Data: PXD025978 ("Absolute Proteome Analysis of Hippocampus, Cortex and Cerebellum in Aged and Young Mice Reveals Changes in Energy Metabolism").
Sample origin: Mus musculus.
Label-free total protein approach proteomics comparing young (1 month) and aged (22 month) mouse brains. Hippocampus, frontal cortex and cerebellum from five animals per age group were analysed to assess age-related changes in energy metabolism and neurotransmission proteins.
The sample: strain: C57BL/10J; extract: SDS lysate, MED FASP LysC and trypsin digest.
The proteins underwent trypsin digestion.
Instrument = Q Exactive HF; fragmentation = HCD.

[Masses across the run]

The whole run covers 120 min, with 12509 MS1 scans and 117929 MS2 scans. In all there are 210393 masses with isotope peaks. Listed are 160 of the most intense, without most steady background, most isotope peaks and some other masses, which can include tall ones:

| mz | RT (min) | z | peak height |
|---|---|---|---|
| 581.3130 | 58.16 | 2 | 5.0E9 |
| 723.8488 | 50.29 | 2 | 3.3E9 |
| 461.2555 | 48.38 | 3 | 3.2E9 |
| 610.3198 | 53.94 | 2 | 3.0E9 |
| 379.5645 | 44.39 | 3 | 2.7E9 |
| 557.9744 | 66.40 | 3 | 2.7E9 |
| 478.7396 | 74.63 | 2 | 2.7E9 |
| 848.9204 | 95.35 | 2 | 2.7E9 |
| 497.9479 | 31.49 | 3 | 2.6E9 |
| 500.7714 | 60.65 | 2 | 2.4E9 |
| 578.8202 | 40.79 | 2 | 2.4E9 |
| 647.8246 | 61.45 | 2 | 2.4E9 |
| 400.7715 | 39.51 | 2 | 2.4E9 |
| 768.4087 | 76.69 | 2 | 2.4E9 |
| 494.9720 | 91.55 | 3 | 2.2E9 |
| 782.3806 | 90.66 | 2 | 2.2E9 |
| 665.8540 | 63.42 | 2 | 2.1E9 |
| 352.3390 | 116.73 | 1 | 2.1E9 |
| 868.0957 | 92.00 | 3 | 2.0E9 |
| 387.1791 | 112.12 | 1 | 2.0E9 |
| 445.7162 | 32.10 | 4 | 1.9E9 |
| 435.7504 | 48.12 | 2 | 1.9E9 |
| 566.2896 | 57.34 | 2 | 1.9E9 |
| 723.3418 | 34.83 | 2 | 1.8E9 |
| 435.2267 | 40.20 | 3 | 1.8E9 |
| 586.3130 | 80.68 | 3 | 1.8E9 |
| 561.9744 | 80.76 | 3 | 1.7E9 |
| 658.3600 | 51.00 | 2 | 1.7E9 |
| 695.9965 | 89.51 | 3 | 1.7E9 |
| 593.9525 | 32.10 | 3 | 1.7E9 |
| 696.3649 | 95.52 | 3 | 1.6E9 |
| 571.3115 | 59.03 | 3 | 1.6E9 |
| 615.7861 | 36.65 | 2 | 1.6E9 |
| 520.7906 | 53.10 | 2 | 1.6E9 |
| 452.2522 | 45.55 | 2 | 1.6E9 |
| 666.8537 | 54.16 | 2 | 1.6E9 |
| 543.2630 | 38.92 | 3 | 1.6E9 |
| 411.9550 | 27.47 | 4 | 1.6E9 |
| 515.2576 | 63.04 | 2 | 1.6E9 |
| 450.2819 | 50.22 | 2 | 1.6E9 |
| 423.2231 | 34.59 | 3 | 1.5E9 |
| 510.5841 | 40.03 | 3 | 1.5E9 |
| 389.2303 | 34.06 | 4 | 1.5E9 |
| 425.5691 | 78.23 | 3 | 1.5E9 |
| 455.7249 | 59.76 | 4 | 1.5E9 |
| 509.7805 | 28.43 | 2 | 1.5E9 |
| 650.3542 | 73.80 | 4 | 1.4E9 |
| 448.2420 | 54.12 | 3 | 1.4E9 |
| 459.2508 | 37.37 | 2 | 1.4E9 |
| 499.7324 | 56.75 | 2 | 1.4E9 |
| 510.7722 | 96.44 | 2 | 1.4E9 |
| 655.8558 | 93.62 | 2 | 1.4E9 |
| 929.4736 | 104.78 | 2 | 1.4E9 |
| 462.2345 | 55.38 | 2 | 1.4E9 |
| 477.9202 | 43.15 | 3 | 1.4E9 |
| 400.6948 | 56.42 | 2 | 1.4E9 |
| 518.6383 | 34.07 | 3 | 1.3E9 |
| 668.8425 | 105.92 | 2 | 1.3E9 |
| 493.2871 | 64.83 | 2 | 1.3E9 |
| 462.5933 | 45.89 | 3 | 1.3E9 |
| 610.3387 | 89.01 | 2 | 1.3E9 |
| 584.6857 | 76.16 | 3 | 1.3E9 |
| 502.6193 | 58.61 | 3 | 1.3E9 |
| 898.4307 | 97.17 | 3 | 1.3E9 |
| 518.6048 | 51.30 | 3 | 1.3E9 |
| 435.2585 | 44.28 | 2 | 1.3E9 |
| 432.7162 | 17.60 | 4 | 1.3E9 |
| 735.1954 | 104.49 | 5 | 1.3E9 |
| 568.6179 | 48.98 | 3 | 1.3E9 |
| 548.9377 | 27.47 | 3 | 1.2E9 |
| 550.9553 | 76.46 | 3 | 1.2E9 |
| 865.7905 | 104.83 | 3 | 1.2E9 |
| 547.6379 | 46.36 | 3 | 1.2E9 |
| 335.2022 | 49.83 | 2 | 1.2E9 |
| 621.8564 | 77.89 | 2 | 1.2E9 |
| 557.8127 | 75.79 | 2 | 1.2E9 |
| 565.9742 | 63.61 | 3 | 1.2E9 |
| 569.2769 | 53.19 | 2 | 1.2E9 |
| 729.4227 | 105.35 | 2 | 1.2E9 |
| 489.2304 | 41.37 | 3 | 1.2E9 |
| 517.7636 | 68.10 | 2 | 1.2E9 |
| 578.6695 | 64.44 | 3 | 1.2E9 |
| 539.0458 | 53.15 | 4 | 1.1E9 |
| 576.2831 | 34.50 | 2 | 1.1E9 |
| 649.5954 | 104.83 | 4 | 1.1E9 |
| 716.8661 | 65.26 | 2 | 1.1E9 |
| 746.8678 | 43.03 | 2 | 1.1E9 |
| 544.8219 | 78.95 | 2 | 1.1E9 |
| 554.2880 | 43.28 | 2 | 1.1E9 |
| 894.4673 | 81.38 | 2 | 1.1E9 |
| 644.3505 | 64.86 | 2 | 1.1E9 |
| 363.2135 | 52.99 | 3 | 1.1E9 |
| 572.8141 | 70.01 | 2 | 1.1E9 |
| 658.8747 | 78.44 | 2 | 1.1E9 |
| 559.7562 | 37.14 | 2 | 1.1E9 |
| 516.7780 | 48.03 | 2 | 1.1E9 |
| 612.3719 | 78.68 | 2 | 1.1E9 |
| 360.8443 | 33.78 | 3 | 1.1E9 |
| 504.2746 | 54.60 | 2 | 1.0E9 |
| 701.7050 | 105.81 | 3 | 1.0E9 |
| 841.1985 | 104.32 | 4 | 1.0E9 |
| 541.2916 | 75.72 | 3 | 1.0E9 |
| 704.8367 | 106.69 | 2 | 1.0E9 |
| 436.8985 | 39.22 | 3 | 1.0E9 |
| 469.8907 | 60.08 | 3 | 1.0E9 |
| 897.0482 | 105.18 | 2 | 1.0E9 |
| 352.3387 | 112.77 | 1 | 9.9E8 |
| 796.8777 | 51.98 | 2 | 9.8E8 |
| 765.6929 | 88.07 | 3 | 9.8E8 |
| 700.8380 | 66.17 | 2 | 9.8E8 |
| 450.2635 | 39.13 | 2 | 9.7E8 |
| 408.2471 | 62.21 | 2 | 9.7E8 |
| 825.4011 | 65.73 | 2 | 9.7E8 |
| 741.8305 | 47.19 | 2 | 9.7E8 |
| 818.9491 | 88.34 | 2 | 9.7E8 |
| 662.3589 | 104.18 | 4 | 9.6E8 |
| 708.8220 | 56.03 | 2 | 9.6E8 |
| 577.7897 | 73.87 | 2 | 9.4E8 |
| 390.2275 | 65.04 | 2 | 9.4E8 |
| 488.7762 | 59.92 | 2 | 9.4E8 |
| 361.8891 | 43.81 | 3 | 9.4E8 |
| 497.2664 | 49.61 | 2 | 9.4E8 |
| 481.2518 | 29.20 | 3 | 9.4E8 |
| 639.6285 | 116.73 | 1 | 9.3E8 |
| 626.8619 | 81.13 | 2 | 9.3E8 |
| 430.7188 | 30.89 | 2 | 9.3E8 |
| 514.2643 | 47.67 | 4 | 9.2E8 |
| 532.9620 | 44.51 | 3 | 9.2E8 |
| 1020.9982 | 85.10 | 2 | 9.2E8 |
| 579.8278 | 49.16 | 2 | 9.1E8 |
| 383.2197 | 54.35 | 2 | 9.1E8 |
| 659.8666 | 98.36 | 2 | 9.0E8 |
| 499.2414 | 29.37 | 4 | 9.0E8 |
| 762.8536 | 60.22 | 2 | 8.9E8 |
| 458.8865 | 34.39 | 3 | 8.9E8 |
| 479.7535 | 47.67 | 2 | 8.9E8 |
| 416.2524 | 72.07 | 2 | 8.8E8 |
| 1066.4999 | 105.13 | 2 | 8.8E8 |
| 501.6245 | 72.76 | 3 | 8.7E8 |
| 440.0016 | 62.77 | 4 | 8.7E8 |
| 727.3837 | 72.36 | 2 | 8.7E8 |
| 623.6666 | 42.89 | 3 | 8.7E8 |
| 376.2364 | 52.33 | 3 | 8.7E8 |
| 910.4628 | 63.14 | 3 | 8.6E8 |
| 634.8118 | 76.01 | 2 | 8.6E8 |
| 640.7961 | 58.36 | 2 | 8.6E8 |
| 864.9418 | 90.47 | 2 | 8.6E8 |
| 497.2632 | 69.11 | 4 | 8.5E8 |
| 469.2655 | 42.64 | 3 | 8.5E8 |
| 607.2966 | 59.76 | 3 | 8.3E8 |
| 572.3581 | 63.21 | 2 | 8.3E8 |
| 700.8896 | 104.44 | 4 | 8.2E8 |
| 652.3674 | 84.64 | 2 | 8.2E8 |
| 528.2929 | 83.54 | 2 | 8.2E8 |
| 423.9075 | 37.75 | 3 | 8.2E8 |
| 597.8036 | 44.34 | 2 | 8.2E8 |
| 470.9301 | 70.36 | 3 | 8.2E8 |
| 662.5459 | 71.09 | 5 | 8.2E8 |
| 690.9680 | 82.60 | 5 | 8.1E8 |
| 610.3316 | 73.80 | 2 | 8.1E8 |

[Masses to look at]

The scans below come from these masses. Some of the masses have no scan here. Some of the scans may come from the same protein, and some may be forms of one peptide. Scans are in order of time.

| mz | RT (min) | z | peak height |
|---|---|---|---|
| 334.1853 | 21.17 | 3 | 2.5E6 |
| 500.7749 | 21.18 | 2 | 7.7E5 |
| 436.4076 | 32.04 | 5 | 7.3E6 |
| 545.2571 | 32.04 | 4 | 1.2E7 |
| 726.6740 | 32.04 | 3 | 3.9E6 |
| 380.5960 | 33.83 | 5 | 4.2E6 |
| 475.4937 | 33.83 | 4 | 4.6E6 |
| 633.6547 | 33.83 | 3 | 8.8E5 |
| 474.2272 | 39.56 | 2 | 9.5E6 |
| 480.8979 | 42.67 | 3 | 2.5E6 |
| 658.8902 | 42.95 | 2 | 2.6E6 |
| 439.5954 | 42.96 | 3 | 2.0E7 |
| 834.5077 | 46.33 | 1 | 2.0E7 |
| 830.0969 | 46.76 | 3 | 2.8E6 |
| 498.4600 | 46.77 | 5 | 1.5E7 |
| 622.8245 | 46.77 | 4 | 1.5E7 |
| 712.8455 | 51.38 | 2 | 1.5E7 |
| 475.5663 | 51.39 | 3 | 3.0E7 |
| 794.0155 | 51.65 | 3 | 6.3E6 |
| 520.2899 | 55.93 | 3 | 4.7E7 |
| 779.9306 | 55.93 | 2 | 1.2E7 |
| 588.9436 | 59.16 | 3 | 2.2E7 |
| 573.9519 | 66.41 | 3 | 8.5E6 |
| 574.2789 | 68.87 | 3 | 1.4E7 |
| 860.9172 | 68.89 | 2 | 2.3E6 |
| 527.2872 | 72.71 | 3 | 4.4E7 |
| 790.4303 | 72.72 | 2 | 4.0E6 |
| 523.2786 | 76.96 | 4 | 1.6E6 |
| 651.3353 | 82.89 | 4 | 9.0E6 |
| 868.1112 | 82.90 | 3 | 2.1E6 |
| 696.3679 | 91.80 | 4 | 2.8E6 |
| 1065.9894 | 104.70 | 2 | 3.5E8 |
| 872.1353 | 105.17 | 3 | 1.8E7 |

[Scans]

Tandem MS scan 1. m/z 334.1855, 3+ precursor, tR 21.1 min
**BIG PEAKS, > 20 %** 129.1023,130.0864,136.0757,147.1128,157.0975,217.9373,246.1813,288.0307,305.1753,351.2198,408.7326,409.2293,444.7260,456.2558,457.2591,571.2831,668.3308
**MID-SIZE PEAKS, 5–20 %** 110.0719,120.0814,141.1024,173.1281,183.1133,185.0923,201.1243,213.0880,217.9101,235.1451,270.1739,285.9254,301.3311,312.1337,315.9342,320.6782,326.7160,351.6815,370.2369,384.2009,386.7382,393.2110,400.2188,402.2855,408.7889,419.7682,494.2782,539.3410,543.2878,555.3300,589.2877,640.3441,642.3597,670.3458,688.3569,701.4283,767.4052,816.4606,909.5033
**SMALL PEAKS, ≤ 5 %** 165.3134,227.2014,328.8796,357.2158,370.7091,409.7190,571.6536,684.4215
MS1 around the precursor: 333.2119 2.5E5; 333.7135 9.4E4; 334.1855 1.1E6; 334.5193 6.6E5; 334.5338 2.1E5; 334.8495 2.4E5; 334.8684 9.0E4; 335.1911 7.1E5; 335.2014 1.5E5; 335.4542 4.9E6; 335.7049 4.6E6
Fragment annotation:
m/z 147.1128: y1
m/z 246.1813: y2
m/z 701.4283: y6
m/z 351.2198: y6²⁺
m/z 816.4606: y7
m/z 408.7326: y7²⁺
m/z 457.2591: y8²⁺
m/z 305.1753: y8³⁺
m/z 185.0923: b2
m/z 129.1023: y1-H2O
m/z 130.0864: y1-NH3
m/z 357.2158: y3-H2O
m/z 400.2188: y7-NH3²⁺
m/z 157.0975: a2
m/z 456.2558: internal-GRIE
Hits:
* SPDGRIEVK 0.99

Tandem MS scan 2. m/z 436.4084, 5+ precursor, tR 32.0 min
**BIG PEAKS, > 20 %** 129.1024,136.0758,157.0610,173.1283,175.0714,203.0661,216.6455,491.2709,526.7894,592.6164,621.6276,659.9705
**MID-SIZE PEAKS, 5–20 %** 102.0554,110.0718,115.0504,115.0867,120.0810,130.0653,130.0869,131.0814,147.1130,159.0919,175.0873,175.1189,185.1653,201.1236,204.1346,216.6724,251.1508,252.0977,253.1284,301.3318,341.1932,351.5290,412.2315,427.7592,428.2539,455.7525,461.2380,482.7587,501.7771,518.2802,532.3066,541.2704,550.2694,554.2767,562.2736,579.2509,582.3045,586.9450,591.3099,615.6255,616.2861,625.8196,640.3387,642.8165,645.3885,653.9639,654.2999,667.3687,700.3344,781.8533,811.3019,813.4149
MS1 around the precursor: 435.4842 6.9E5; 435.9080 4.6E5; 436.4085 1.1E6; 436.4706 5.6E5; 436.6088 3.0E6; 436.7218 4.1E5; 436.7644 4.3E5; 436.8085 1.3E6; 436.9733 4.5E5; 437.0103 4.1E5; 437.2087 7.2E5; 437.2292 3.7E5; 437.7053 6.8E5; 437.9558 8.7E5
Fragment annotation:
m/z 175.1189: y1
m/z 554.2767: y5
m/z 667.3687: y6
m/z 412.2315: y7²⁺
m/z 455.7525: y8²⁺
m/z 491.2709: y9²⁺
m/z 526.7894: y10²⁺
m/z 351.5290: y10³⁺
m/z 591.3099: y11²⁺
m/z 642.8165: y12²⁺
m/z 700.3344: y13²⁺
m/z 781.8533: y14²⁺
m/z 592.6164: y16³⁺
m/z 621.6276: y17³⁺
m/z 659.9705: y18³⁺
m/z 201.1236: b2
m/z 482.7587: y9-NH3²⁺
m/z 518.2802: y10-NH3²⁺
m/z 582.3045: y11-H2O²⁺
m/z 173.1283: a2
m/z 115.0504: internal-GG
m/z 175.0714: internal-SD-CO
m/z 203.0661: internal-SD
m/z 102.0554: imm. E
m/z 110.0718: imm. H
m/z 136.0758: imm. Y
Hits:
* LSDSGRYDCEAASRIGGHQR 0.99

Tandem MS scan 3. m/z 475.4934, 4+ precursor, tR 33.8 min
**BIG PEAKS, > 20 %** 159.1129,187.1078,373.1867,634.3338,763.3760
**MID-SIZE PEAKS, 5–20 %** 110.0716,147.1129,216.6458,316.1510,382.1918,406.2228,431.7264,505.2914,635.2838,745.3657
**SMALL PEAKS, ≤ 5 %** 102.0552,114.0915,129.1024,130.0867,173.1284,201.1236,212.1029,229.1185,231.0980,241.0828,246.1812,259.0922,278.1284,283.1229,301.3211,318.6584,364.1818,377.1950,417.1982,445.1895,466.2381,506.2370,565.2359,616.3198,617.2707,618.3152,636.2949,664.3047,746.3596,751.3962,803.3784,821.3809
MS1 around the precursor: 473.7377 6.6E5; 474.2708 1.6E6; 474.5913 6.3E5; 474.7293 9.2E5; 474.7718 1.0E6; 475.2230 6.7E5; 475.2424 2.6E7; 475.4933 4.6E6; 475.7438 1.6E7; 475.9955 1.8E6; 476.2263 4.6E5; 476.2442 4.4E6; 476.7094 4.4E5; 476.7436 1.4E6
Fragment annotation:
m/z 147.1129: y1
m/z 246.1812: y2
m/z 751.3962: y6
m/z 565.2359: b6
m/z 283.1229: b6²⁺
m/z 664.3047: b7
m/z 129.1024: y1-H2O
m/z 130.0867: y1-NH3
m/z 102.0552: imm. E
m/z 110.0716: imm. H
Hits:
* PESHGGVPIHHYQVDVK 0.90

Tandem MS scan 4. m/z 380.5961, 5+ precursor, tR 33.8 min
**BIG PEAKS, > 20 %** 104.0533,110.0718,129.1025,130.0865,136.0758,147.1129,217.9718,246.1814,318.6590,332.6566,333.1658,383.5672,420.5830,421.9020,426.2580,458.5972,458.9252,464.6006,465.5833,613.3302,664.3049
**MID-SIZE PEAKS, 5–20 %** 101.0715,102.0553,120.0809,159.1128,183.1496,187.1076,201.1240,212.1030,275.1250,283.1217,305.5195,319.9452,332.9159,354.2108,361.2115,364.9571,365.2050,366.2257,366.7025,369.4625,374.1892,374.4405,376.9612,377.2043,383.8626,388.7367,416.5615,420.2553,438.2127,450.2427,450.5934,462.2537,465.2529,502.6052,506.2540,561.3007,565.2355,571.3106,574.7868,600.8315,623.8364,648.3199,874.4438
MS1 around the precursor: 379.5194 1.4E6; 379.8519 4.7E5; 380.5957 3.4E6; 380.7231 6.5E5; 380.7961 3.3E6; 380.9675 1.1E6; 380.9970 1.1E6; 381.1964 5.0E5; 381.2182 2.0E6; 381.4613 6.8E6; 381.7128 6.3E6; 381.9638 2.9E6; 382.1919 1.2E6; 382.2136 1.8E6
Same neutral mass as scan 3, at another charge and at about the same time. The peaks in common include that scan's b6, b6²⁺, b7, y1 and y2.
Fragment annotation:
m/z 147.1129: y1
m/z 246.1814: y2
m/z 361.2115: y3
m/z 565.2355: b6
m/z 283.1217: b6²⁺
m/z 664.3049: b7
m/z 332.6566: b7²⁺
m/z 874.4438: b9
m/z 506.2540: b10²⁺
m/z 574.7868: b11²⁺
m/z 129.1025: y1-H2O
m/z 130.0865: y1-NH3
m/z 571.3106: y5-NH3
m/z 101.0715: imm. Q
m/z 102.0553: imm. E
m/z 110.0718: imm. H
m/z 136.0758: imm. Y
Hits:
* PESHGGVPIHHYQVDVK 0.99

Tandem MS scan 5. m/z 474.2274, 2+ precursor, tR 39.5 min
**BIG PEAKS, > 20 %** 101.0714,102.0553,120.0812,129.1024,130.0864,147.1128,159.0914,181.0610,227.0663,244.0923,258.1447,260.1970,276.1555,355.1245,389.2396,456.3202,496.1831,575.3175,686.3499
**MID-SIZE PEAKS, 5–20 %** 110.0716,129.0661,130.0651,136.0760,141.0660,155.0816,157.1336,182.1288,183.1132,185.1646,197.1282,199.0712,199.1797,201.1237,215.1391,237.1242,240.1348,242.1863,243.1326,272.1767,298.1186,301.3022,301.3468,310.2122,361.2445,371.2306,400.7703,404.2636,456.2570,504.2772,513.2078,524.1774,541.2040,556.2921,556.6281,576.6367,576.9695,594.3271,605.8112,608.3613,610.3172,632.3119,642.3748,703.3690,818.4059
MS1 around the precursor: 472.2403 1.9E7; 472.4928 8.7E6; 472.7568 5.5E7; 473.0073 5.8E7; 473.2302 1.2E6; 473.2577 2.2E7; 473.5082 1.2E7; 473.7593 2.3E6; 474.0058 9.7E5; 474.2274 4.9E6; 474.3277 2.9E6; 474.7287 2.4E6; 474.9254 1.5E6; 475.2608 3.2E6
Fragment annotation:
m/z 147.1128: y1
m/z 276.1555: y2
m/z 389.2396: y3
m/z 575.3175: y4
m/z 818.4059: y6
m/z 129.1024: y1-H2O
m/z 130.0864: y1-NH3
m/z 258.1447: y2-H2O
m/z 371.2306: y3-H2O
m/z 686.3499: y5-NH3
m/z 227.0663: b2-H2O
m/z 355.1245: b3-H2O
m/z 541.2040: b4-H2O
m/z 102.0553: a1
m/z 215.1391: internal-LE-CO
m/z 243.1326: internal-LE
m/z 244.0923: internal-DQ
m/z 101.0714: imm. Q
m/z 159.0914: imm. W
Hits:
* EDQWLEK 0.99

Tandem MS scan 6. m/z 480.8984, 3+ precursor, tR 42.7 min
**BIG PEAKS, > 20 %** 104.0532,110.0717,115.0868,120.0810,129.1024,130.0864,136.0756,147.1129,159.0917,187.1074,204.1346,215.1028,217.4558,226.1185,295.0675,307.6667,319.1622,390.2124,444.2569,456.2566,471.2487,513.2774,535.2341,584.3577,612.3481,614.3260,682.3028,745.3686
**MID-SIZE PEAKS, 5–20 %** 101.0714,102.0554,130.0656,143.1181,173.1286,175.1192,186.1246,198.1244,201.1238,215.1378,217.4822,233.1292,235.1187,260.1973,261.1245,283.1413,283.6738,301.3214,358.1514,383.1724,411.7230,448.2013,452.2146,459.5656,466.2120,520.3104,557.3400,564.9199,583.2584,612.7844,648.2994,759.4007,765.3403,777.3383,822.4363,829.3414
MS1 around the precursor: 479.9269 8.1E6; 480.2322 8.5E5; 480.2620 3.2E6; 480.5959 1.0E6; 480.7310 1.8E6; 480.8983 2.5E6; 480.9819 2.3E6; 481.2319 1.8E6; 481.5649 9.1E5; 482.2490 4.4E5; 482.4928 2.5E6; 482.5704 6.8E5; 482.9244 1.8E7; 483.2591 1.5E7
Fragment annotation:
m/z 147.1129: y1
m/z 319.1622: y3
m/z 448.2013: y4
m/z 535.2341: y5
m/z 682.3028: y6
m/z 829.3414: y7
m/z 456.2566: b4
m/z 513.2774: b5
m/z 612.3481: b6
m/z 129.1024: y1-H2O
m/z 130.0864: y1-NH3
m/z 765.3403: y7-CH4SO
m/z 459.5656: p-CH4SO³⁺
m/z 102.0554: imm. E
m/z 104.0532: imm. M
m/z 120.0810: imm. F
Hits:
* RAIDGVM(ox)FSEGDK 0.98

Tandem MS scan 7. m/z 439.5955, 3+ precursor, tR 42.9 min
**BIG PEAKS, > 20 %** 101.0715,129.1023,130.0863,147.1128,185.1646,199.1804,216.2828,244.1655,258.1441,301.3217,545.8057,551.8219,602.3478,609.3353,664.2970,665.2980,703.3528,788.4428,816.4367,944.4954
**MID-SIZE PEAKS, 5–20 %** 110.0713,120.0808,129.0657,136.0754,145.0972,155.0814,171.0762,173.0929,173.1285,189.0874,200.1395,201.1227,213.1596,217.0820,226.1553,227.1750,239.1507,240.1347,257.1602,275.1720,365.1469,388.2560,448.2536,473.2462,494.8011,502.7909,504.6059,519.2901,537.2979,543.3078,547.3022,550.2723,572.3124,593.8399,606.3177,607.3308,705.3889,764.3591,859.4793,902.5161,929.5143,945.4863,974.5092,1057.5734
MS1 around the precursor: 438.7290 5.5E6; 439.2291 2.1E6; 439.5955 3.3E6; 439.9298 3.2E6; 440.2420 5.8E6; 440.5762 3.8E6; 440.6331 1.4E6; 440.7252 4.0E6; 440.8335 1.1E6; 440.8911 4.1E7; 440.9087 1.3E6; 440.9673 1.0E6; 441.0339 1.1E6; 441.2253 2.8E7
Fragment annotation:
m/z 147.1128: y1
m/z 275.1720: y2
m/z 388.2560: y3
m/z 519.2901: y4
m/z 902.5161: y7
m/z 545.8057: y9²⁺
m/z 602.3478: y10²⁺
m/z 227.1750: b2
m/z 543.3078: b5
m/z 929.5143: b8
m/z 129.1023: y1-H2O
m/z 130.0863: y1-NH3
m/z 257.1602: y2-H2O
m/z 258.1441: y2-NH3
m/z 537.2979: y9-NH3²⁺
m/z 593.8399: y10-NH3²⁺
m/z 199.1804: a2
m/z 473.2462: internal-STQR
m/z 101.0715: imm. Q
Hits:
* IISTQRVMLQK 0.99

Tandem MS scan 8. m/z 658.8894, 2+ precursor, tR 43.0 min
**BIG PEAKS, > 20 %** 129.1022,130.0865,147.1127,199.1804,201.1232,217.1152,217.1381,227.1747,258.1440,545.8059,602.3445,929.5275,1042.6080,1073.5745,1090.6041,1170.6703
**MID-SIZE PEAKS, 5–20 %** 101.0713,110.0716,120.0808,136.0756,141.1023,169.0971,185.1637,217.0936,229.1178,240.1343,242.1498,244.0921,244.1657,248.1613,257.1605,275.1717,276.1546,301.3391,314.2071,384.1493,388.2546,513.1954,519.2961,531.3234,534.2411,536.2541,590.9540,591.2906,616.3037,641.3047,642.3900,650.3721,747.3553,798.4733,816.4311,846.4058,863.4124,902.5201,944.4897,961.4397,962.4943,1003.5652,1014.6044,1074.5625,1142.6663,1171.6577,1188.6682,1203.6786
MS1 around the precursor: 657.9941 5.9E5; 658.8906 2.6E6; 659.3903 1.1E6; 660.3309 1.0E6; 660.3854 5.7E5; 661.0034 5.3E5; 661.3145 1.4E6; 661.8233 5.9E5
Same neutral mass as scan 7, in a different charge state and at about the same time. The peaks in common include scan 7's b8, y1, y2, y3, y4, y7, y9²⁺ and y10²⁺.
Fragment annotation:
m/z 147.1127: y1
m/z 275.1717: y2
m/z 388.2546: y3
m/z 519.2961: y4
m/z 902.5201: y7
m/z 1003.5652: y8
m/z 1090.6041: y9
m/z 545.8059: y9²⁺
m/z 1203.6786: y10
m/z 602.3445: y10²⁺
m/z 227.1747: b2
m/z 314.2071: b3
m/z 798.4733: b7
m/z 929.5275: b8
m/z 1042.6080: b9
m/z 1170.6703: b10
m/z 129.1022: y1-H2O
m/z 130.0865: y1-NH3
m/z 257.1605: y2-H2O
m/z 258.1440: y2-NH3
m/z 1073.5745: y9-NH3
m/z 199.1804: a2
m/z 1142.6663: a10
m/z 650.3721: p-NH3²⁺
m/z 201.1232: internal-IS
m/z 242.1498: internal-LQ
m/z 101.0713: imm. Q
Hits:
* IISTQRVMLQK 0.99

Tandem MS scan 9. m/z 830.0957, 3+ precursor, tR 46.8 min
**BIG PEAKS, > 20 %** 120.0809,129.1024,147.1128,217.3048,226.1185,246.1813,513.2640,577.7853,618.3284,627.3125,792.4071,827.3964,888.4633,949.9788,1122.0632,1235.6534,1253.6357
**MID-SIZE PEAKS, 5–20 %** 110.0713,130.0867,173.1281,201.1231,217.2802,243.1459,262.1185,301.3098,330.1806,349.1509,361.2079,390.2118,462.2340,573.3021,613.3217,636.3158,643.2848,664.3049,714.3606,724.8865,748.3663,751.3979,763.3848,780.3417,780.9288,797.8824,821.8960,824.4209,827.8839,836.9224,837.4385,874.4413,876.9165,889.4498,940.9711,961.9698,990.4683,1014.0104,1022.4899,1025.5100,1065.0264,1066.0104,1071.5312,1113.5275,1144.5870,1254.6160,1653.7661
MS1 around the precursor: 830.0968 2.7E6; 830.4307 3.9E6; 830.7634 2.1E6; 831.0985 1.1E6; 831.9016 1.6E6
Relative to scan 3, this peptide measures about 589.32 Da heavier. Recurring here: that scan's y1, y2 and y6. Moved by the same mass, divided by the ion's charge: that scan's b6²⁺ to 577.7853 (b11²⁺ here), b7 to 1253.6357 (b12 here).
Fragment annotation:
m/z 147.1128: y1
m/z 246.1813: y2
m/z 361.2079: y3
m/z 751.3979: y6
m/z 888.4633: y7
m/z 1025.5100: y8
m/z 513.2640: y8²⁺
m/z 1235.6534: y10
m/z 618.3284: y10²⁺
m/z 724.8865: y13²⁺
m/z 836.9224: y15²⁺
m/z 949.9788: y17²⁺
m/z 1014.0104: y18²⁺
m/z 1144.5870: y20²⁺
m/z 201.1231: b2
m/z 462.2340: b4
m/z 577.7853: b11²⁺
m/z 1253.6357: b12
m/z 627.3125: b12²⁺
m/z 1122.0632: b20²⁺
m/z 129.1024: y1-H2O
m/z 130.0867: y1-NH3
m/z 940.9711: y17-H2O²⁺
m/z 330.1806: b3-H2O
m/z 573.3021: b5-NH3
m/z 1022.4899: b9-H2O
m/z 792.4071: b15-NH3²⁺
m/z 1113.5275: b20-NH3²⁺
m/z 173.1281: a2
m/z 824.4209: p-NH3³⁺
m/z 243.1459: internal-NK
m/z 262.1185: internal-FN
m/z 349.1509: internal-SFN
m/z 390.2118: internal-FNK
m/z 110.0713: imm. H
m/z 120.0809: imm. F
Hits:
* ISFNKPESHGGVPIHHYQVDVK 0.99

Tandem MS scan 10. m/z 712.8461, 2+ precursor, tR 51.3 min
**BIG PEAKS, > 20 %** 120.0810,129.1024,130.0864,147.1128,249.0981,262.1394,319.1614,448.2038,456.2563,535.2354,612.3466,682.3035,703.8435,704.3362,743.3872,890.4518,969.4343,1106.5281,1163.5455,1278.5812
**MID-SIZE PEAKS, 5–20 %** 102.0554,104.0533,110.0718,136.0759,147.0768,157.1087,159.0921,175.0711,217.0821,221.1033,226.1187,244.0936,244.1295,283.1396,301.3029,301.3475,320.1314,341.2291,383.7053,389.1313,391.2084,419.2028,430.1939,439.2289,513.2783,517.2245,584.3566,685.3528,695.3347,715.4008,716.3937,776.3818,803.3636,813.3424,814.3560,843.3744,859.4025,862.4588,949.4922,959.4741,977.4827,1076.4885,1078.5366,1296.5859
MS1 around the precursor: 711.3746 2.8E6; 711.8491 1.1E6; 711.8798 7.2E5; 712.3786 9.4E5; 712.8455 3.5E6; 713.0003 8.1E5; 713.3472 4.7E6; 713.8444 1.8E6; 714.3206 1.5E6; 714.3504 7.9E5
Compared with scan 6, the neutral mass is about 16.00 Da lighter. The peaks in common include that scan's b4, b5, b6, y1, y3, y4, y5 and y6. Moved by the same mass: that scan's y7 to 813.3424.
Fragment annotation:
m/z 147.1128: y1
m/z 262.1394: y2
m/z 319.1614: y3
m/z 448.2038: y4
m/z 535.2354: y5
m/z 682.3035: y6
m/z 813.3424: y7
m/z 969.4343: y9
m/z 341.2291: b3
m/z 456.2563: b4
m/z 513.2783: b5
m/z 612.3466: b6
m/z 743.3872: b7
m/z 890.4518: b8
m/z 977.4827: b9
m/z 1106.5281: b10
m/z 1163.5455: b11
m/z 1278.5812: b12
m/z 129.1024: y1-H2O
m/z 130.0864: y1-NH3
m/z 244.1295: y2-H2O
m/z 430.1939: y4-H2O
m/z 517.2245: y5-H2O
m/z 439.2289: b4-NH3
m/z 959.4741: b9-H2O
m/z 862.4588: a8
m/z 949.4922: a9
m/z 1078.5366: a10
m/z 703.8435: p-H2O²⁺
m/z 704.3362: p-NH3²⁺
m/z 217.0821: internal-SE
m/z 389.1313: internal-SEGD
m/z 102.0554: imm. E
m/z 104.0533: imm. M
m/z 120.0810: imm. F
Hits:
* RAIDGVMFSEGDK 0.99

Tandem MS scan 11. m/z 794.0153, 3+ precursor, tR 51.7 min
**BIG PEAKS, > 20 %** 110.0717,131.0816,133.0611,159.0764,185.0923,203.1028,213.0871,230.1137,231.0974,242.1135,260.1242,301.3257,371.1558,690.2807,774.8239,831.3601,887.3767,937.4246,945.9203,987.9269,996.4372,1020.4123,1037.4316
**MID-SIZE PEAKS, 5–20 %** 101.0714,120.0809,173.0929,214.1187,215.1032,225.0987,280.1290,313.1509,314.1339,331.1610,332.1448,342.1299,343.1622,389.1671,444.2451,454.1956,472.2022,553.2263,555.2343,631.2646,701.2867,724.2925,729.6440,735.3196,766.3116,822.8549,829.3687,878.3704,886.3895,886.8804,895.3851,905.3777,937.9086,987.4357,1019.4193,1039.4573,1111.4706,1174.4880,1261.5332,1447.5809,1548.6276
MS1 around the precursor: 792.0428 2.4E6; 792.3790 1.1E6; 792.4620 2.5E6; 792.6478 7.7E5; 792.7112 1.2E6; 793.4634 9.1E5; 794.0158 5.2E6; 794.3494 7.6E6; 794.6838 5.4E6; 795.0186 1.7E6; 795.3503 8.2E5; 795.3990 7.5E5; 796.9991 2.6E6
Fragment annotation:
m/z 133.0611: y1
m/z 280.1290: y2
m/z 553.2263: y5
m/z 690.2807: y6
m/z 1037.4316: y9
m/z 1174.4880: y10
m/z 1261.5332: y11
m/z 631.2646: y11²⁺
m/z 1447.5809: y13
m/z 724.2925: y13²⁺
m/z 1548.6276: y14
m/z 774.8239: y14²⁺
m/z 831.3601: y15²⁺
m/z 895.3851: y16²⁺
m/z 945.9203: y17²⁺
m/z 996.4372: y18²⁺
m/z 1111.4706: y20²⁺
m/z 159.0764: b2
m/z 260.1242: b3
m/z 389.1671: b4
m/z 1019.4193: y9-H2O
m/z 1020.4123: y9-NH3
m/z 766.3116: y14-NH3²⁺
m/z 822.8549: y15-NH3²⁺
m/z 886.3895: y16-H2O²⁺
m/z 886.8804: y16-NH3²⁺
m/z 987.4357: y18-H2O²⁺
m/z 987.9269: y18-NH3²⁺
m/z 242.1135: b3-H2O
m/z 371.1558: b4-H2O
m/z 472.2022: b5-H2O
m/z 131.0816: a2
m/z 173.0929: internal-AT
m/z 185.0923: internal-PS
m/z 203.1028: internal-TT
m/z 213.0871: internal-TE-H2O
m/z 225.0987: internal-SH
m/z 230.1137: internal-TQ
m/z 231.0974: internal-TE
m/z 313.1509: internal-TTQ-H2O
m/z 314.1339: internal-TET-H2O
m/z 331.1610: internal-TTQ
m/z 332.1448: internal-TET
m/z 444.2451: internal-TTQL
m/z 701.2867: internal-PSYHTD
m/z 101.0714: imm. Q
m/z 110.0717: imm. H
m/z 120.0809: imm. F
m/z 887.3767: y16-NH3²⁺+i
Hits:
* SATETTQLTADSHPSYHTDGFN 0.99

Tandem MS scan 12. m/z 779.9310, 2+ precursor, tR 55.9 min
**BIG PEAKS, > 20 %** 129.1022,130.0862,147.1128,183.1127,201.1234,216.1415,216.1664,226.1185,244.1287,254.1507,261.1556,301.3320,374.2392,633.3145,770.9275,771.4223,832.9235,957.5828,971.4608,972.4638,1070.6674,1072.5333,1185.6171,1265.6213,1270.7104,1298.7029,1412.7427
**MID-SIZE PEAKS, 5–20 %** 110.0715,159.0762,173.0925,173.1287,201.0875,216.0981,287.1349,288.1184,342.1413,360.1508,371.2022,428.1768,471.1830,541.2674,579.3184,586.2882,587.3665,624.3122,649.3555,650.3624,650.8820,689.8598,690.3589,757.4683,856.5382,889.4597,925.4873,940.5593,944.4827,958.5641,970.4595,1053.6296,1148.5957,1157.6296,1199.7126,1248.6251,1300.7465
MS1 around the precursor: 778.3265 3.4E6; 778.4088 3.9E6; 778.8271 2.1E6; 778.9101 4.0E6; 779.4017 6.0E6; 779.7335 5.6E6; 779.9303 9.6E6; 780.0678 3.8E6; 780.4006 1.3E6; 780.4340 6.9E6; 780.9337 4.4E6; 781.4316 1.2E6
Fragment annotation:
m/z 147.1128: y1
m/z 261.1556: y2
m/z 374.2392: y3
m/z 757.4683: y6
m/z 856.5382: y7
m/z 957.5828: y8
m/z 1070.6674: y9
m/z 1199.7126: y10
m/z 1300.7465: y11
m/z 650.8820: y11²⁺
m/z 360.1508: b4
m/z 1072.5333: b10
m/z 1185.6171: b11
m/z 1298.7029: b12
m/z 1412.7427: b13
m/z 129.1022: y1-H2O
m/z 130.0862: y1-NH3
m/z 244.1287: y2-NH3
m/z 940.5593: y8-NH3
m/z 342.1413: b4-H2O
m/z 471.1830: b5-H2O
m/z 1157.6296: a11
m/z 1270.7104: a12
m/z 770.9275: p-H2O²⁺
m/z 771.4223: p-NH3²⁺
m/z 173.1287: internal-TV-CO
m/z 183.1127: internal-TV-H2O
m/z 201.1234: internal-TV
m/z 216.0981: internal-NT
Hits:
* GSNTELTVRNIINK 0.99

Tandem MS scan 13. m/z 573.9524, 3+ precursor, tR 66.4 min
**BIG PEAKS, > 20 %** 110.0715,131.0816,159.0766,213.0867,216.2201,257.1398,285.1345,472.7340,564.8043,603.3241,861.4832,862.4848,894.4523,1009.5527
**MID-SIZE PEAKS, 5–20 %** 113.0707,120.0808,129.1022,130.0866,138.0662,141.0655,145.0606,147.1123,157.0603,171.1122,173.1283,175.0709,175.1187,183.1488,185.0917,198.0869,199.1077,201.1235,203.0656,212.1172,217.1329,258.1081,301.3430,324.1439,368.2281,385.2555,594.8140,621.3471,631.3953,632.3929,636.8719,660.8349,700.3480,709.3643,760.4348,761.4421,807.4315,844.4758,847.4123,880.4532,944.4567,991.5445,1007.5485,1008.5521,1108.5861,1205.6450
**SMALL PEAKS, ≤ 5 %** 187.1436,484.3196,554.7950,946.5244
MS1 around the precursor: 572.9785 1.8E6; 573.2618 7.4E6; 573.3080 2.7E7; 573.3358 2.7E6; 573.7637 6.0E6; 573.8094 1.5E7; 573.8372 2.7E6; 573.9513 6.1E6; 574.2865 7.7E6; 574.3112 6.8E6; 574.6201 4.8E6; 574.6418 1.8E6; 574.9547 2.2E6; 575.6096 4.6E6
Fragment annotation:
m/z 147.1123: y1
m/z 621.3471: y5
m/z 807.4315: y6
m/z 894.4523: y7
m/z 1007.5485: y8
m/z 1108.5861: y9
m/z 554.7950: y9²⁺
m/z 1205.6450: y10
m/z 603.3241: y10²⁺
m/z 660.8349: y11²⁺
m/z 709.3643: y12²⁺
m/z 159.0766: b2
m/z 129.1022: y1-H2O
m/z 130.0866: y1-NH3
m/z 594.8140: y10-NH3²⁺
m/z 700.3480: y12-H2O²⁺
m/z 141.0655: b2-H2O
m/z 198.0869: b3-H2O
m/z 131.0816: a2
m/z 120.0808: imm. F
Hits:
* ASGSPDPTISWFRNGK 0.99
Likely interfering peptide: HFTEFVPLR (2+, m/z 573.31): y1 175.1187, b2 285.1345, y3 385.2555, y5 631.3953, y6 760.4348, y7 861.4832, y8 1008.5521

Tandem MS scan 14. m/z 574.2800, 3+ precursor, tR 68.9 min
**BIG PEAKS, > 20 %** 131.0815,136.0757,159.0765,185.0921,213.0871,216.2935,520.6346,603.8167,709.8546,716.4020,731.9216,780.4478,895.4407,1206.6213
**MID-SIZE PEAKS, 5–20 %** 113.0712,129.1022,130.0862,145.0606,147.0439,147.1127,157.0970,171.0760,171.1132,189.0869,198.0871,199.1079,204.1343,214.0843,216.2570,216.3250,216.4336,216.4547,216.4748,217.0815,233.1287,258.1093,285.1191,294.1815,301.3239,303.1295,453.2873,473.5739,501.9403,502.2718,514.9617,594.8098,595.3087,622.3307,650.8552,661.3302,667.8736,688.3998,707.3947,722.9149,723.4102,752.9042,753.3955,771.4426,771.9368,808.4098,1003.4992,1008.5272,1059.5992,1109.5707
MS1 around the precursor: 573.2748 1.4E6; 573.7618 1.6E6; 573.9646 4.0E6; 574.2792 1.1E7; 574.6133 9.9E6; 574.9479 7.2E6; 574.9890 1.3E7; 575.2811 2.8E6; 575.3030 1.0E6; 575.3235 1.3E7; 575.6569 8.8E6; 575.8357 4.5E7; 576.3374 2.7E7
Relative to scan 13, this peptide measures about 0.98 Da heavier. Recurring here: scan 13's b2 and y1. Shifted by that mass: that scan's y5 to 622.3307, y6 to 808.4098, y7 to 895.4407, y8 to 1008.5272, y9 to 1109.5707.
Fragment annotation:
m/z 147.1127: y1
m/z 204.1343: y2
m/z 622.3307: y5
m/z 808.4098: y6
m/z 895.4407: y7
m/z 1008.5272: y8
m/z 1109.5707: y9
m/z 1206.6213: y10
m/z 603.8167: y10²⁺
m/z 661.3302: y11²⁺
m/z 709.8546: y12²⁺
m/z 159.0765: b2
m/z 303.1295: b4
m/z 129.1022: y1-H2O
m/z 130.0862: y1-NH3
m/z 594.8098: y10-H2O²⁺
m/z 595.3087: y10-NH3²⁺
m/z 198.0871: b3-H2O
m/z 285.1191: b4-H2O
m/z 131.0815: a2
Hits:
* ASGSPDPTISWFRN(deam)GK 0.98

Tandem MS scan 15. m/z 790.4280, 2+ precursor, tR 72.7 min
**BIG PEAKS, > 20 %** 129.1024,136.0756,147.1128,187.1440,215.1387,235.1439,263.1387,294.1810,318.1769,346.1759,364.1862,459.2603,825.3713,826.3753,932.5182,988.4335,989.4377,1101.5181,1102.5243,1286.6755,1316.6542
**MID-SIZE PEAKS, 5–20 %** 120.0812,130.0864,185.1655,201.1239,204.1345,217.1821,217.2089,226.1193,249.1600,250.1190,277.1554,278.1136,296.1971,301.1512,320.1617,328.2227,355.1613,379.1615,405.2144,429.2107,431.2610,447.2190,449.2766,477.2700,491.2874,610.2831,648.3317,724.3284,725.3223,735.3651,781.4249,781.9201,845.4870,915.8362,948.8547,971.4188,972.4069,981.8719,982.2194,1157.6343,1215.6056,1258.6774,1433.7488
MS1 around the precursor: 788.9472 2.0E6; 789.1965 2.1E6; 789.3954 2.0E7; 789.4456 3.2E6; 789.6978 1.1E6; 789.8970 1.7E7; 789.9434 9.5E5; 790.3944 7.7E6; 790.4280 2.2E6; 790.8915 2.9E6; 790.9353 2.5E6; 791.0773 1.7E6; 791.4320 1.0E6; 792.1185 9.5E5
Fragment annotation:
m/z 147.1128: y1
m/z 294.1810: y2
m/z 648.3317: y5
m/z 735.3651: y6
m/z 215.1387: b2
m/z 845.4870: b7
m/z 932.5182: b8
m/z 1157.6343: b10
m/z 1286.6755: b11
m/z 1433.7488: b12
m/z 129.1024: y1-H2O
m/z 130.0864: y1-NH3
m/z 277.1554: y2-NH3
m/z 405.2144: y3-H2O
m/z 187.1440: a2
m/z 1258.6774: a11
m/z 781.4249: p-H2O²⁺
m/z 781.9201: p-NH3²⁺
m/z 355.1613: internal-PQE
m/z 120.0812: imm. F
Hits:
* LTFREVVSPQEFK 0.99
Likely interfering peptide: YVTLIYTNYENGK (2+, m/z 789.40): y2 204.1345, b2 263.1387, y3 318.1769, b3 364.1862, y4 447.2190, b4 477.2700, y5 610.2831, y6 724.3284, y7 825.3713, y8 988.4335, y9 1101.5181

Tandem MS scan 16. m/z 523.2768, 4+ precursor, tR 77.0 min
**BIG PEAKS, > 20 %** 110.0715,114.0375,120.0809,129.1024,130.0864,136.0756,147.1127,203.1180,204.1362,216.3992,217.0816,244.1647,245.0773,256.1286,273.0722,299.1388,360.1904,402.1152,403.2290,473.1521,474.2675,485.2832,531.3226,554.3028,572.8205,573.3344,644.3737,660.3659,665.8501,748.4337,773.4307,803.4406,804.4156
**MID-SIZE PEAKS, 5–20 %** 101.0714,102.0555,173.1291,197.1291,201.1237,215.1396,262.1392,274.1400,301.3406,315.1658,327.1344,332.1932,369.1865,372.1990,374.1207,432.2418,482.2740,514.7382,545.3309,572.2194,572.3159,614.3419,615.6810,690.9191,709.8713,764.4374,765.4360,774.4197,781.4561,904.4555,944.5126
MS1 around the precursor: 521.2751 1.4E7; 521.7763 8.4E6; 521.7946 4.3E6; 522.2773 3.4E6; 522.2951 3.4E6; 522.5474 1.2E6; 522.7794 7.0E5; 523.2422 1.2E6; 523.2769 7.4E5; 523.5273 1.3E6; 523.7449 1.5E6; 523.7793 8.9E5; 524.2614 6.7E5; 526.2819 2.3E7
Fragment annotation:
m/z 147.1127: y1
m/z 262.1392: y2
m/z 432.2418: y4
m/z 545.3309: y5
m/z 781.4561: y7
m/z 944.5126: y8
m/z 572.8205: y10²⁺
m/z 665.8501: y12²⁺
m/z 372.1990: b3
m/z 485.2832: b4
m/z 572.3159: b5
m/z 129.1024: y1-H2O
m/z 130.0864: y1-NH3
m/z 764.4374: y7-NH3
m/z 554.3028: b5-H2O
m/z 101.0714: a1
m/z 102.0555: imm. E
m/z 110.0715: imm. H
m/z 136.0756: imm. Y
Hits:
* QRSLSTSGESLYHVLGLDK 0.99

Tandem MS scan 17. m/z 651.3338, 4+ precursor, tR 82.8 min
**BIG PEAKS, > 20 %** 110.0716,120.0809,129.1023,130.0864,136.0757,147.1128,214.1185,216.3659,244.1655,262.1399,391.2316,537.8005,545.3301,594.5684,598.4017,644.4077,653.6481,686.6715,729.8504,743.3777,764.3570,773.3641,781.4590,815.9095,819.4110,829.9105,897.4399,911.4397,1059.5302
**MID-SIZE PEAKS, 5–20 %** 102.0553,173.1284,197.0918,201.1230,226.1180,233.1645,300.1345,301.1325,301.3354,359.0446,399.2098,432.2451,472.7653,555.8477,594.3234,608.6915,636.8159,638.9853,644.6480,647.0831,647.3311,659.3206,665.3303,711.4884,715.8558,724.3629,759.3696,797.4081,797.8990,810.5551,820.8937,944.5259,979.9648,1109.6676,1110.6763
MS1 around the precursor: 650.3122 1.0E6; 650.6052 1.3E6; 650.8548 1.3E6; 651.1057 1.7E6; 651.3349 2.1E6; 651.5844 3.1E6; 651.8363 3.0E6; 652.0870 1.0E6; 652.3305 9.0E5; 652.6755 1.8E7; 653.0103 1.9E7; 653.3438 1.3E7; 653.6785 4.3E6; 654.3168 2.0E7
Against scan 16, the neutral mass is about 512.23 Da heavier. The peaks in common include that scan's y1, y2, y4, y5, y7 and y8.
Fragment annotation:
m/z 147.1128: y1
m/z 262.1399: y2
m/z 432.2451: y4
m/z 545.3301: y5
m/z 781.4590: y7
m/z 391.2316: y7²⁺
m/z 944.5259: y8
m/z 472.7653: y8²⁺
m/z 797.4081: b6
m/z 399.2098: b6²⁺
m/z 636.8159: b11²⁺
m/z 665.3303: b12²⁺
m/z 729.8504: b13²⁺
m/z 773.3641: b14²⁺
m/z 829.9105: b15²⁺
m/z 911.4397: b16²⁺
m/z 979.9648: b17²⁺
m/z 653.6481: b17³⁺
m/z 686.6715: b18³⁺
m/z 724.3629: b19³⁺
m/z 743.3777: b20³⁺
m/z 819.4110: b22³⁺
m/z 129.1023: y1-H2O
m/z 130.0864: y1-NH3
m/z 764.3570: b14-H2O²⁺
m/z 820.8937: b15-H2O²⁺
m/z 647.0831: p-NH3⁴⁺
m/z 173.1284: internal-SL-CO
m/z 201.1230: internal-SL
m/z 301.1325: internal-YH
m/z 102.0553: imm. E
m/z 110.0716: imm. H
m/z 136.0757: imm. Y
m/z 647.3311: p-NH3⁴⁺+i
Hits:
* (ac)-ADQRQRSLSTSGESLYHVLGLDK 0.99

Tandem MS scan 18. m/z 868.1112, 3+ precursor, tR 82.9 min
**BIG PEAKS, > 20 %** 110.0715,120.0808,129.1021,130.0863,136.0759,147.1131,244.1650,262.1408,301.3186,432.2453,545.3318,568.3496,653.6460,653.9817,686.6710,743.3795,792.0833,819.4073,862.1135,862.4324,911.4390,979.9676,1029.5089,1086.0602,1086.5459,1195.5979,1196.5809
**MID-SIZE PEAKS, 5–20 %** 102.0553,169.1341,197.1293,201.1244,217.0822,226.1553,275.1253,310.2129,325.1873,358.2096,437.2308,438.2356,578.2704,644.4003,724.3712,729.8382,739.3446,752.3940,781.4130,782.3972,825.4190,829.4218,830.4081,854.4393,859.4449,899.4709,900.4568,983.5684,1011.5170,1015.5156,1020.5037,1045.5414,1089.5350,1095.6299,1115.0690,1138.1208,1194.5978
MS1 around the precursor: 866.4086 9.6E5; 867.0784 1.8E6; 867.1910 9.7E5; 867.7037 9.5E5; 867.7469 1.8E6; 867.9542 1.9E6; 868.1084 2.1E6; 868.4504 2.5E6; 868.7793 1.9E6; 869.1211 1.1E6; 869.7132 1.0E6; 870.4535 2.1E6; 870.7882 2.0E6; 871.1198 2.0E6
Same neutral mass as scan 17, at another charge and at about the same time. Recurring here: that scan's b13²⁺, b16²⁺, b17²⁺, y1, y2, y4 and y5.
Fragment annotation:
m/z 147.1131: y1
m/z 262.1408: y2
m/z 432.2453: y4
m/z 545.3318: y5
m/z 644.4003: y6
m/z 1045.5414: y19²⁺
m/z 792.0833: y21³⁺
m/z 729.8382: b13²⁺
m/z 911.4390: b16²⁺
m/z 979.9676: b17²⁺
m/z 1029.5089: b18²⁺
m/z 1086.0602: b19²⁺
m/z 129.1021: y1-H2O
m/z 130.0863: y1-NH3
m/z 1115.0690: y20-NH3²⁺
m/z 1020.5037: b18-H2O²⁺
m/z 862.1135: p-H2O³⁺
m/z 862.4324: p-NH3³⁺
m/z 102.0553: imm. E
m/z 110.0715: imm. H
m/z 136.0759: imm. Y
Hits:
* (ac)-ADQRQRSLSTSGESLYHVLGLDK 0.90

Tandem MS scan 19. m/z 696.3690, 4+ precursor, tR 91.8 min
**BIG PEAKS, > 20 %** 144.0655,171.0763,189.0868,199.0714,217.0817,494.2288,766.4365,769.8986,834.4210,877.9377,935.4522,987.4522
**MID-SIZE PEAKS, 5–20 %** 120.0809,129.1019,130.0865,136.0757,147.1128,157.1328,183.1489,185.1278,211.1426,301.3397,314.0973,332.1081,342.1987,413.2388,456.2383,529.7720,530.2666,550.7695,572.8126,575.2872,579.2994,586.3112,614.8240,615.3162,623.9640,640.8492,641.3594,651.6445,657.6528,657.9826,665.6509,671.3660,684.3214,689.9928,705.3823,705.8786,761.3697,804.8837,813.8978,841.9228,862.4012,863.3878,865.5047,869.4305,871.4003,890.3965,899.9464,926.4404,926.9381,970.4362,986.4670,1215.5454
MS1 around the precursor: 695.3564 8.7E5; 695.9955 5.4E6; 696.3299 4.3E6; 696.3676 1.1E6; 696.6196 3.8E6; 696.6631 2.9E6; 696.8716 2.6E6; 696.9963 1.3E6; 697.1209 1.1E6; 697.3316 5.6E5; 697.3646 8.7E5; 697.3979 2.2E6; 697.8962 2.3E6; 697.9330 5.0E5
Fragment annotation:
m/z 147.1128: y1
m/z 575.2872: y4
m/z 890.3965: y7
m/z 987.4522: y8
m/z 494.2288: y8²⁺
m/z 550.7695: y9²⁺
m/z 1215.5454: y10
m/z 211.1426: b2
m/z 586.3112: b10²⁺
m/z 671.3660: b12²⁺
m/z 129.1019: y1-H2O
m/z 130.0865: y1-NH3
m/z 970.4362: y8-NH3
m/z 183.1489: a2
m/z 342.1987: internal-ILD
m/z 413.2388: internal-AILD
m/z 120.0809: imm. F
m/z 136.0757: imm. Y
Hits:
* LPLTRSQNNFVAILDLPEGEHQYK 0.90

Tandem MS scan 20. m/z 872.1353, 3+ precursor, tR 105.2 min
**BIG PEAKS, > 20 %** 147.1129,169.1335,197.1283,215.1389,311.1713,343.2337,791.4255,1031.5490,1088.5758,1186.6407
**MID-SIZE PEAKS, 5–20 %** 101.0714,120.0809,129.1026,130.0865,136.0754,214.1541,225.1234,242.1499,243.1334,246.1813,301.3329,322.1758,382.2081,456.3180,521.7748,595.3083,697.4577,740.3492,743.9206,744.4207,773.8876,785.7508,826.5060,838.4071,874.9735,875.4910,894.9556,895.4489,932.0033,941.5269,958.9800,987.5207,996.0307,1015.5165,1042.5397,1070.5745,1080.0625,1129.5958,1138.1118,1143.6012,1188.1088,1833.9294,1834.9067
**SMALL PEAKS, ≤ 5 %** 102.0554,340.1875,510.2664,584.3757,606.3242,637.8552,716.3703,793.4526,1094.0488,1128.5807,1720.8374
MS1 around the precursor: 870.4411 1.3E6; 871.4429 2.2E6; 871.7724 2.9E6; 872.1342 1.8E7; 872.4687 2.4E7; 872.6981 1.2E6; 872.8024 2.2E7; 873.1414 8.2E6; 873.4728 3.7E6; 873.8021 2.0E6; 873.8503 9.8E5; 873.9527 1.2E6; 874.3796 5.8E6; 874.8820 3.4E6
Fragment annotation:
m/z 147.1129: y1
m/z 246.1813: y2
m/z 343.2337: y3
m/z 456.3180: y4
m/z 584.3757: y5
m/z 697.4577: y6
m/z 826.5060: y7
m/z 941.5269: y8
m/z 1070.5745: y9
m/z 743.9206: y12²⁺
m/z 793.4526: y13²⁺
m/z 874.9735: y14²⁺
m/z 932.0033: y15²⁺
m/z 996.0307: y16²⁺
m/z 1031.5490: y17²⁺
m/z 1088.5758: y18²⁺
m/z 1138.1118: y19²⁺
m/z 1186.6407: y20²⁺
m/z 791.4255: y20³⁺
m/z 243.1334: b2
m/z 340.1875: b3
m/z 1128.5807: b10
m/z 716.3703: b12²⁺
m/z 894.9556: b15²⁺
m/z 1080.0625: b18²⁺
m/z 129.1026: y1-H2O
m/z 130.0865: y1-NH3
m/z 987.5207: y16-NH3²⁺
m/z 1129.5958: y19-NH3²⁺
m/z 225.1234: b2-H2O
m/z 322.1758: b3-H2O
m/z 606.3242: b6-H2O
m/z 102.0554: a1
m/z 215.1389: a2
m/z 169.1335: internal-PV-CO
m/z 197.1283: internal-PV
m/z 214.1541: internal-LQ-CO
m/z 242.1499: internal-LQ
m/z 311.1713: internal-PVN
m/z 382.2081: internal-PVNA
m/z 510.2664: internal-PVNAQ
m/z 101.0714: imm. Q
m/z 120.0809: imm. F
m/z 136.0754: imm. Y
m/z 744.4207: y12²⁺+i
Hits:
* ELPVNAQNYVRFIEDELQIPVK 0.99

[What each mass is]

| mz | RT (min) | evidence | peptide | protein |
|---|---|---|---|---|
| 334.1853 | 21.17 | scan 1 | SPDGRIEVK | Ncam2 |
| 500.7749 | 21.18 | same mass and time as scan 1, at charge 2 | SPDGRIEVK | Ncam2 |
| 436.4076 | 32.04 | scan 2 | LSDSGRYDCEAASRIGGHQR | Ncam2 |
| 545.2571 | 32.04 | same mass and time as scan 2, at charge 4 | LSDSGRYDCEAASRIGGHQR | Ncam2 |
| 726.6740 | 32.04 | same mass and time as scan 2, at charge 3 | LSDSGRYDCEAASRIGGHQR | Ncam2 |
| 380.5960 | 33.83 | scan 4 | PESHGGVPIHHYQVDVK | Ncam2 |
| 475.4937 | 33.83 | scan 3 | PESHGGVPIHHYQVDVK | Ncam2 |
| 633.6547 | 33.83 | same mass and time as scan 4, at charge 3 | PESHGGVPIHHYQVDVK | Ncam2 |
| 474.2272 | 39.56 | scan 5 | EDQWLEK | Ncam2 |
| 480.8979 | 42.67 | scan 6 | RAIDGVM(ox)FSEGDK | Ncam2 |
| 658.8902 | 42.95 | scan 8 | IISTQRVMLQK | Ncam2 |
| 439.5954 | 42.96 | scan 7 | IISTQRVMLQK | Ncam2 |
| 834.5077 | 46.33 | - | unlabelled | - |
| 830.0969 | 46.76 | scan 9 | ISFNKPESHGGVPIHHYQVDVK | Ncam2 |
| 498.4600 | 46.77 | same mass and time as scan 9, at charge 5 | ISFNKPESHGGVPIHHYQVDVK | Ncam2 |
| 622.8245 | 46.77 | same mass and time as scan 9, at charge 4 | ISFNKPESHGGVPIHHYQVDVK | Ncam2 |
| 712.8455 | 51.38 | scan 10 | RAIDGVMFSEGDK | Ncam2 |
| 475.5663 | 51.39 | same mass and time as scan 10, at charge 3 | RAIDGVMFSEGDK | Ncam2 |
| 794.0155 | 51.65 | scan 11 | SATETTQLTADSHPSYHTDGFN | Dnajc5 |
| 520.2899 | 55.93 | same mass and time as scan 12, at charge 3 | GSNTELTVRNIINK | Ncam2 |
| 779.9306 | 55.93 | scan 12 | GSNTELTVRNIINK | Ncam2 |
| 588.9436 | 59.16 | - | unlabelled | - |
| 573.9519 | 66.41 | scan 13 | ASGSPDPTISWFRNGK | Ncam2 |
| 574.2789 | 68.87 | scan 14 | ASGSPDPTISWFRN(deam)GK | Ncam2 |
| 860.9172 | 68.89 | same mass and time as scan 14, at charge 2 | ASGSPDPTISWFRN(deam)GK | Ncam2 |
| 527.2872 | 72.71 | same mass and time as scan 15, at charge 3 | LTFREVVSPQEFK | Ncam2 |
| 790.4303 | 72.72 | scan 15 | LTFREVVSPQEFK | Ncam2 |
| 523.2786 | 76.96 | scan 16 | QRSLSTSGESLYHVLGLDK | Dnajc5 |
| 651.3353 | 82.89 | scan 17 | (ac)-ADQRQRSLSTSGESLYHVLGLDK | Dnajc5 |
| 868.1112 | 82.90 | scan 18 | (ac)-ADQRQRSLSTSGESLYHVLGLDK | Dnajc5 |
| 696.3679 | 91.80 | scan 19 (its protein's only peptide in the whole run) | LPLTRSQNNFVAILDLPEGEHQYK | Prkab1 (rests on one peptide) |
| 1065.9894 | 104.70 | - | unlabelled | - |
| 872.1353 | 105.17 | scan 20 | ELPVNAQNYVRFIEDELQIPVK | Adss2 |

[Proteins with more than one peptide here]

- Scans 1, 2, 3, 4, 5, 6, 7, 8, 9, 10, 12, 13, 14 and 15: 10 peptides of Neural cell adhesion molecule 2 (Ncam2, O35136). These scans cover residues 61-71, 115-127, 234-249, 261-274, 336-357, 372-391, 514-535 and 636-642 of its 837 residues.
- Scans 11, 16, 17 and 18: 3 peptides of DnaJ homolog subfamily C member 5 (Dnajc5, P60904). These scans cover residues 2-24 and 177-198 of its 198 residues.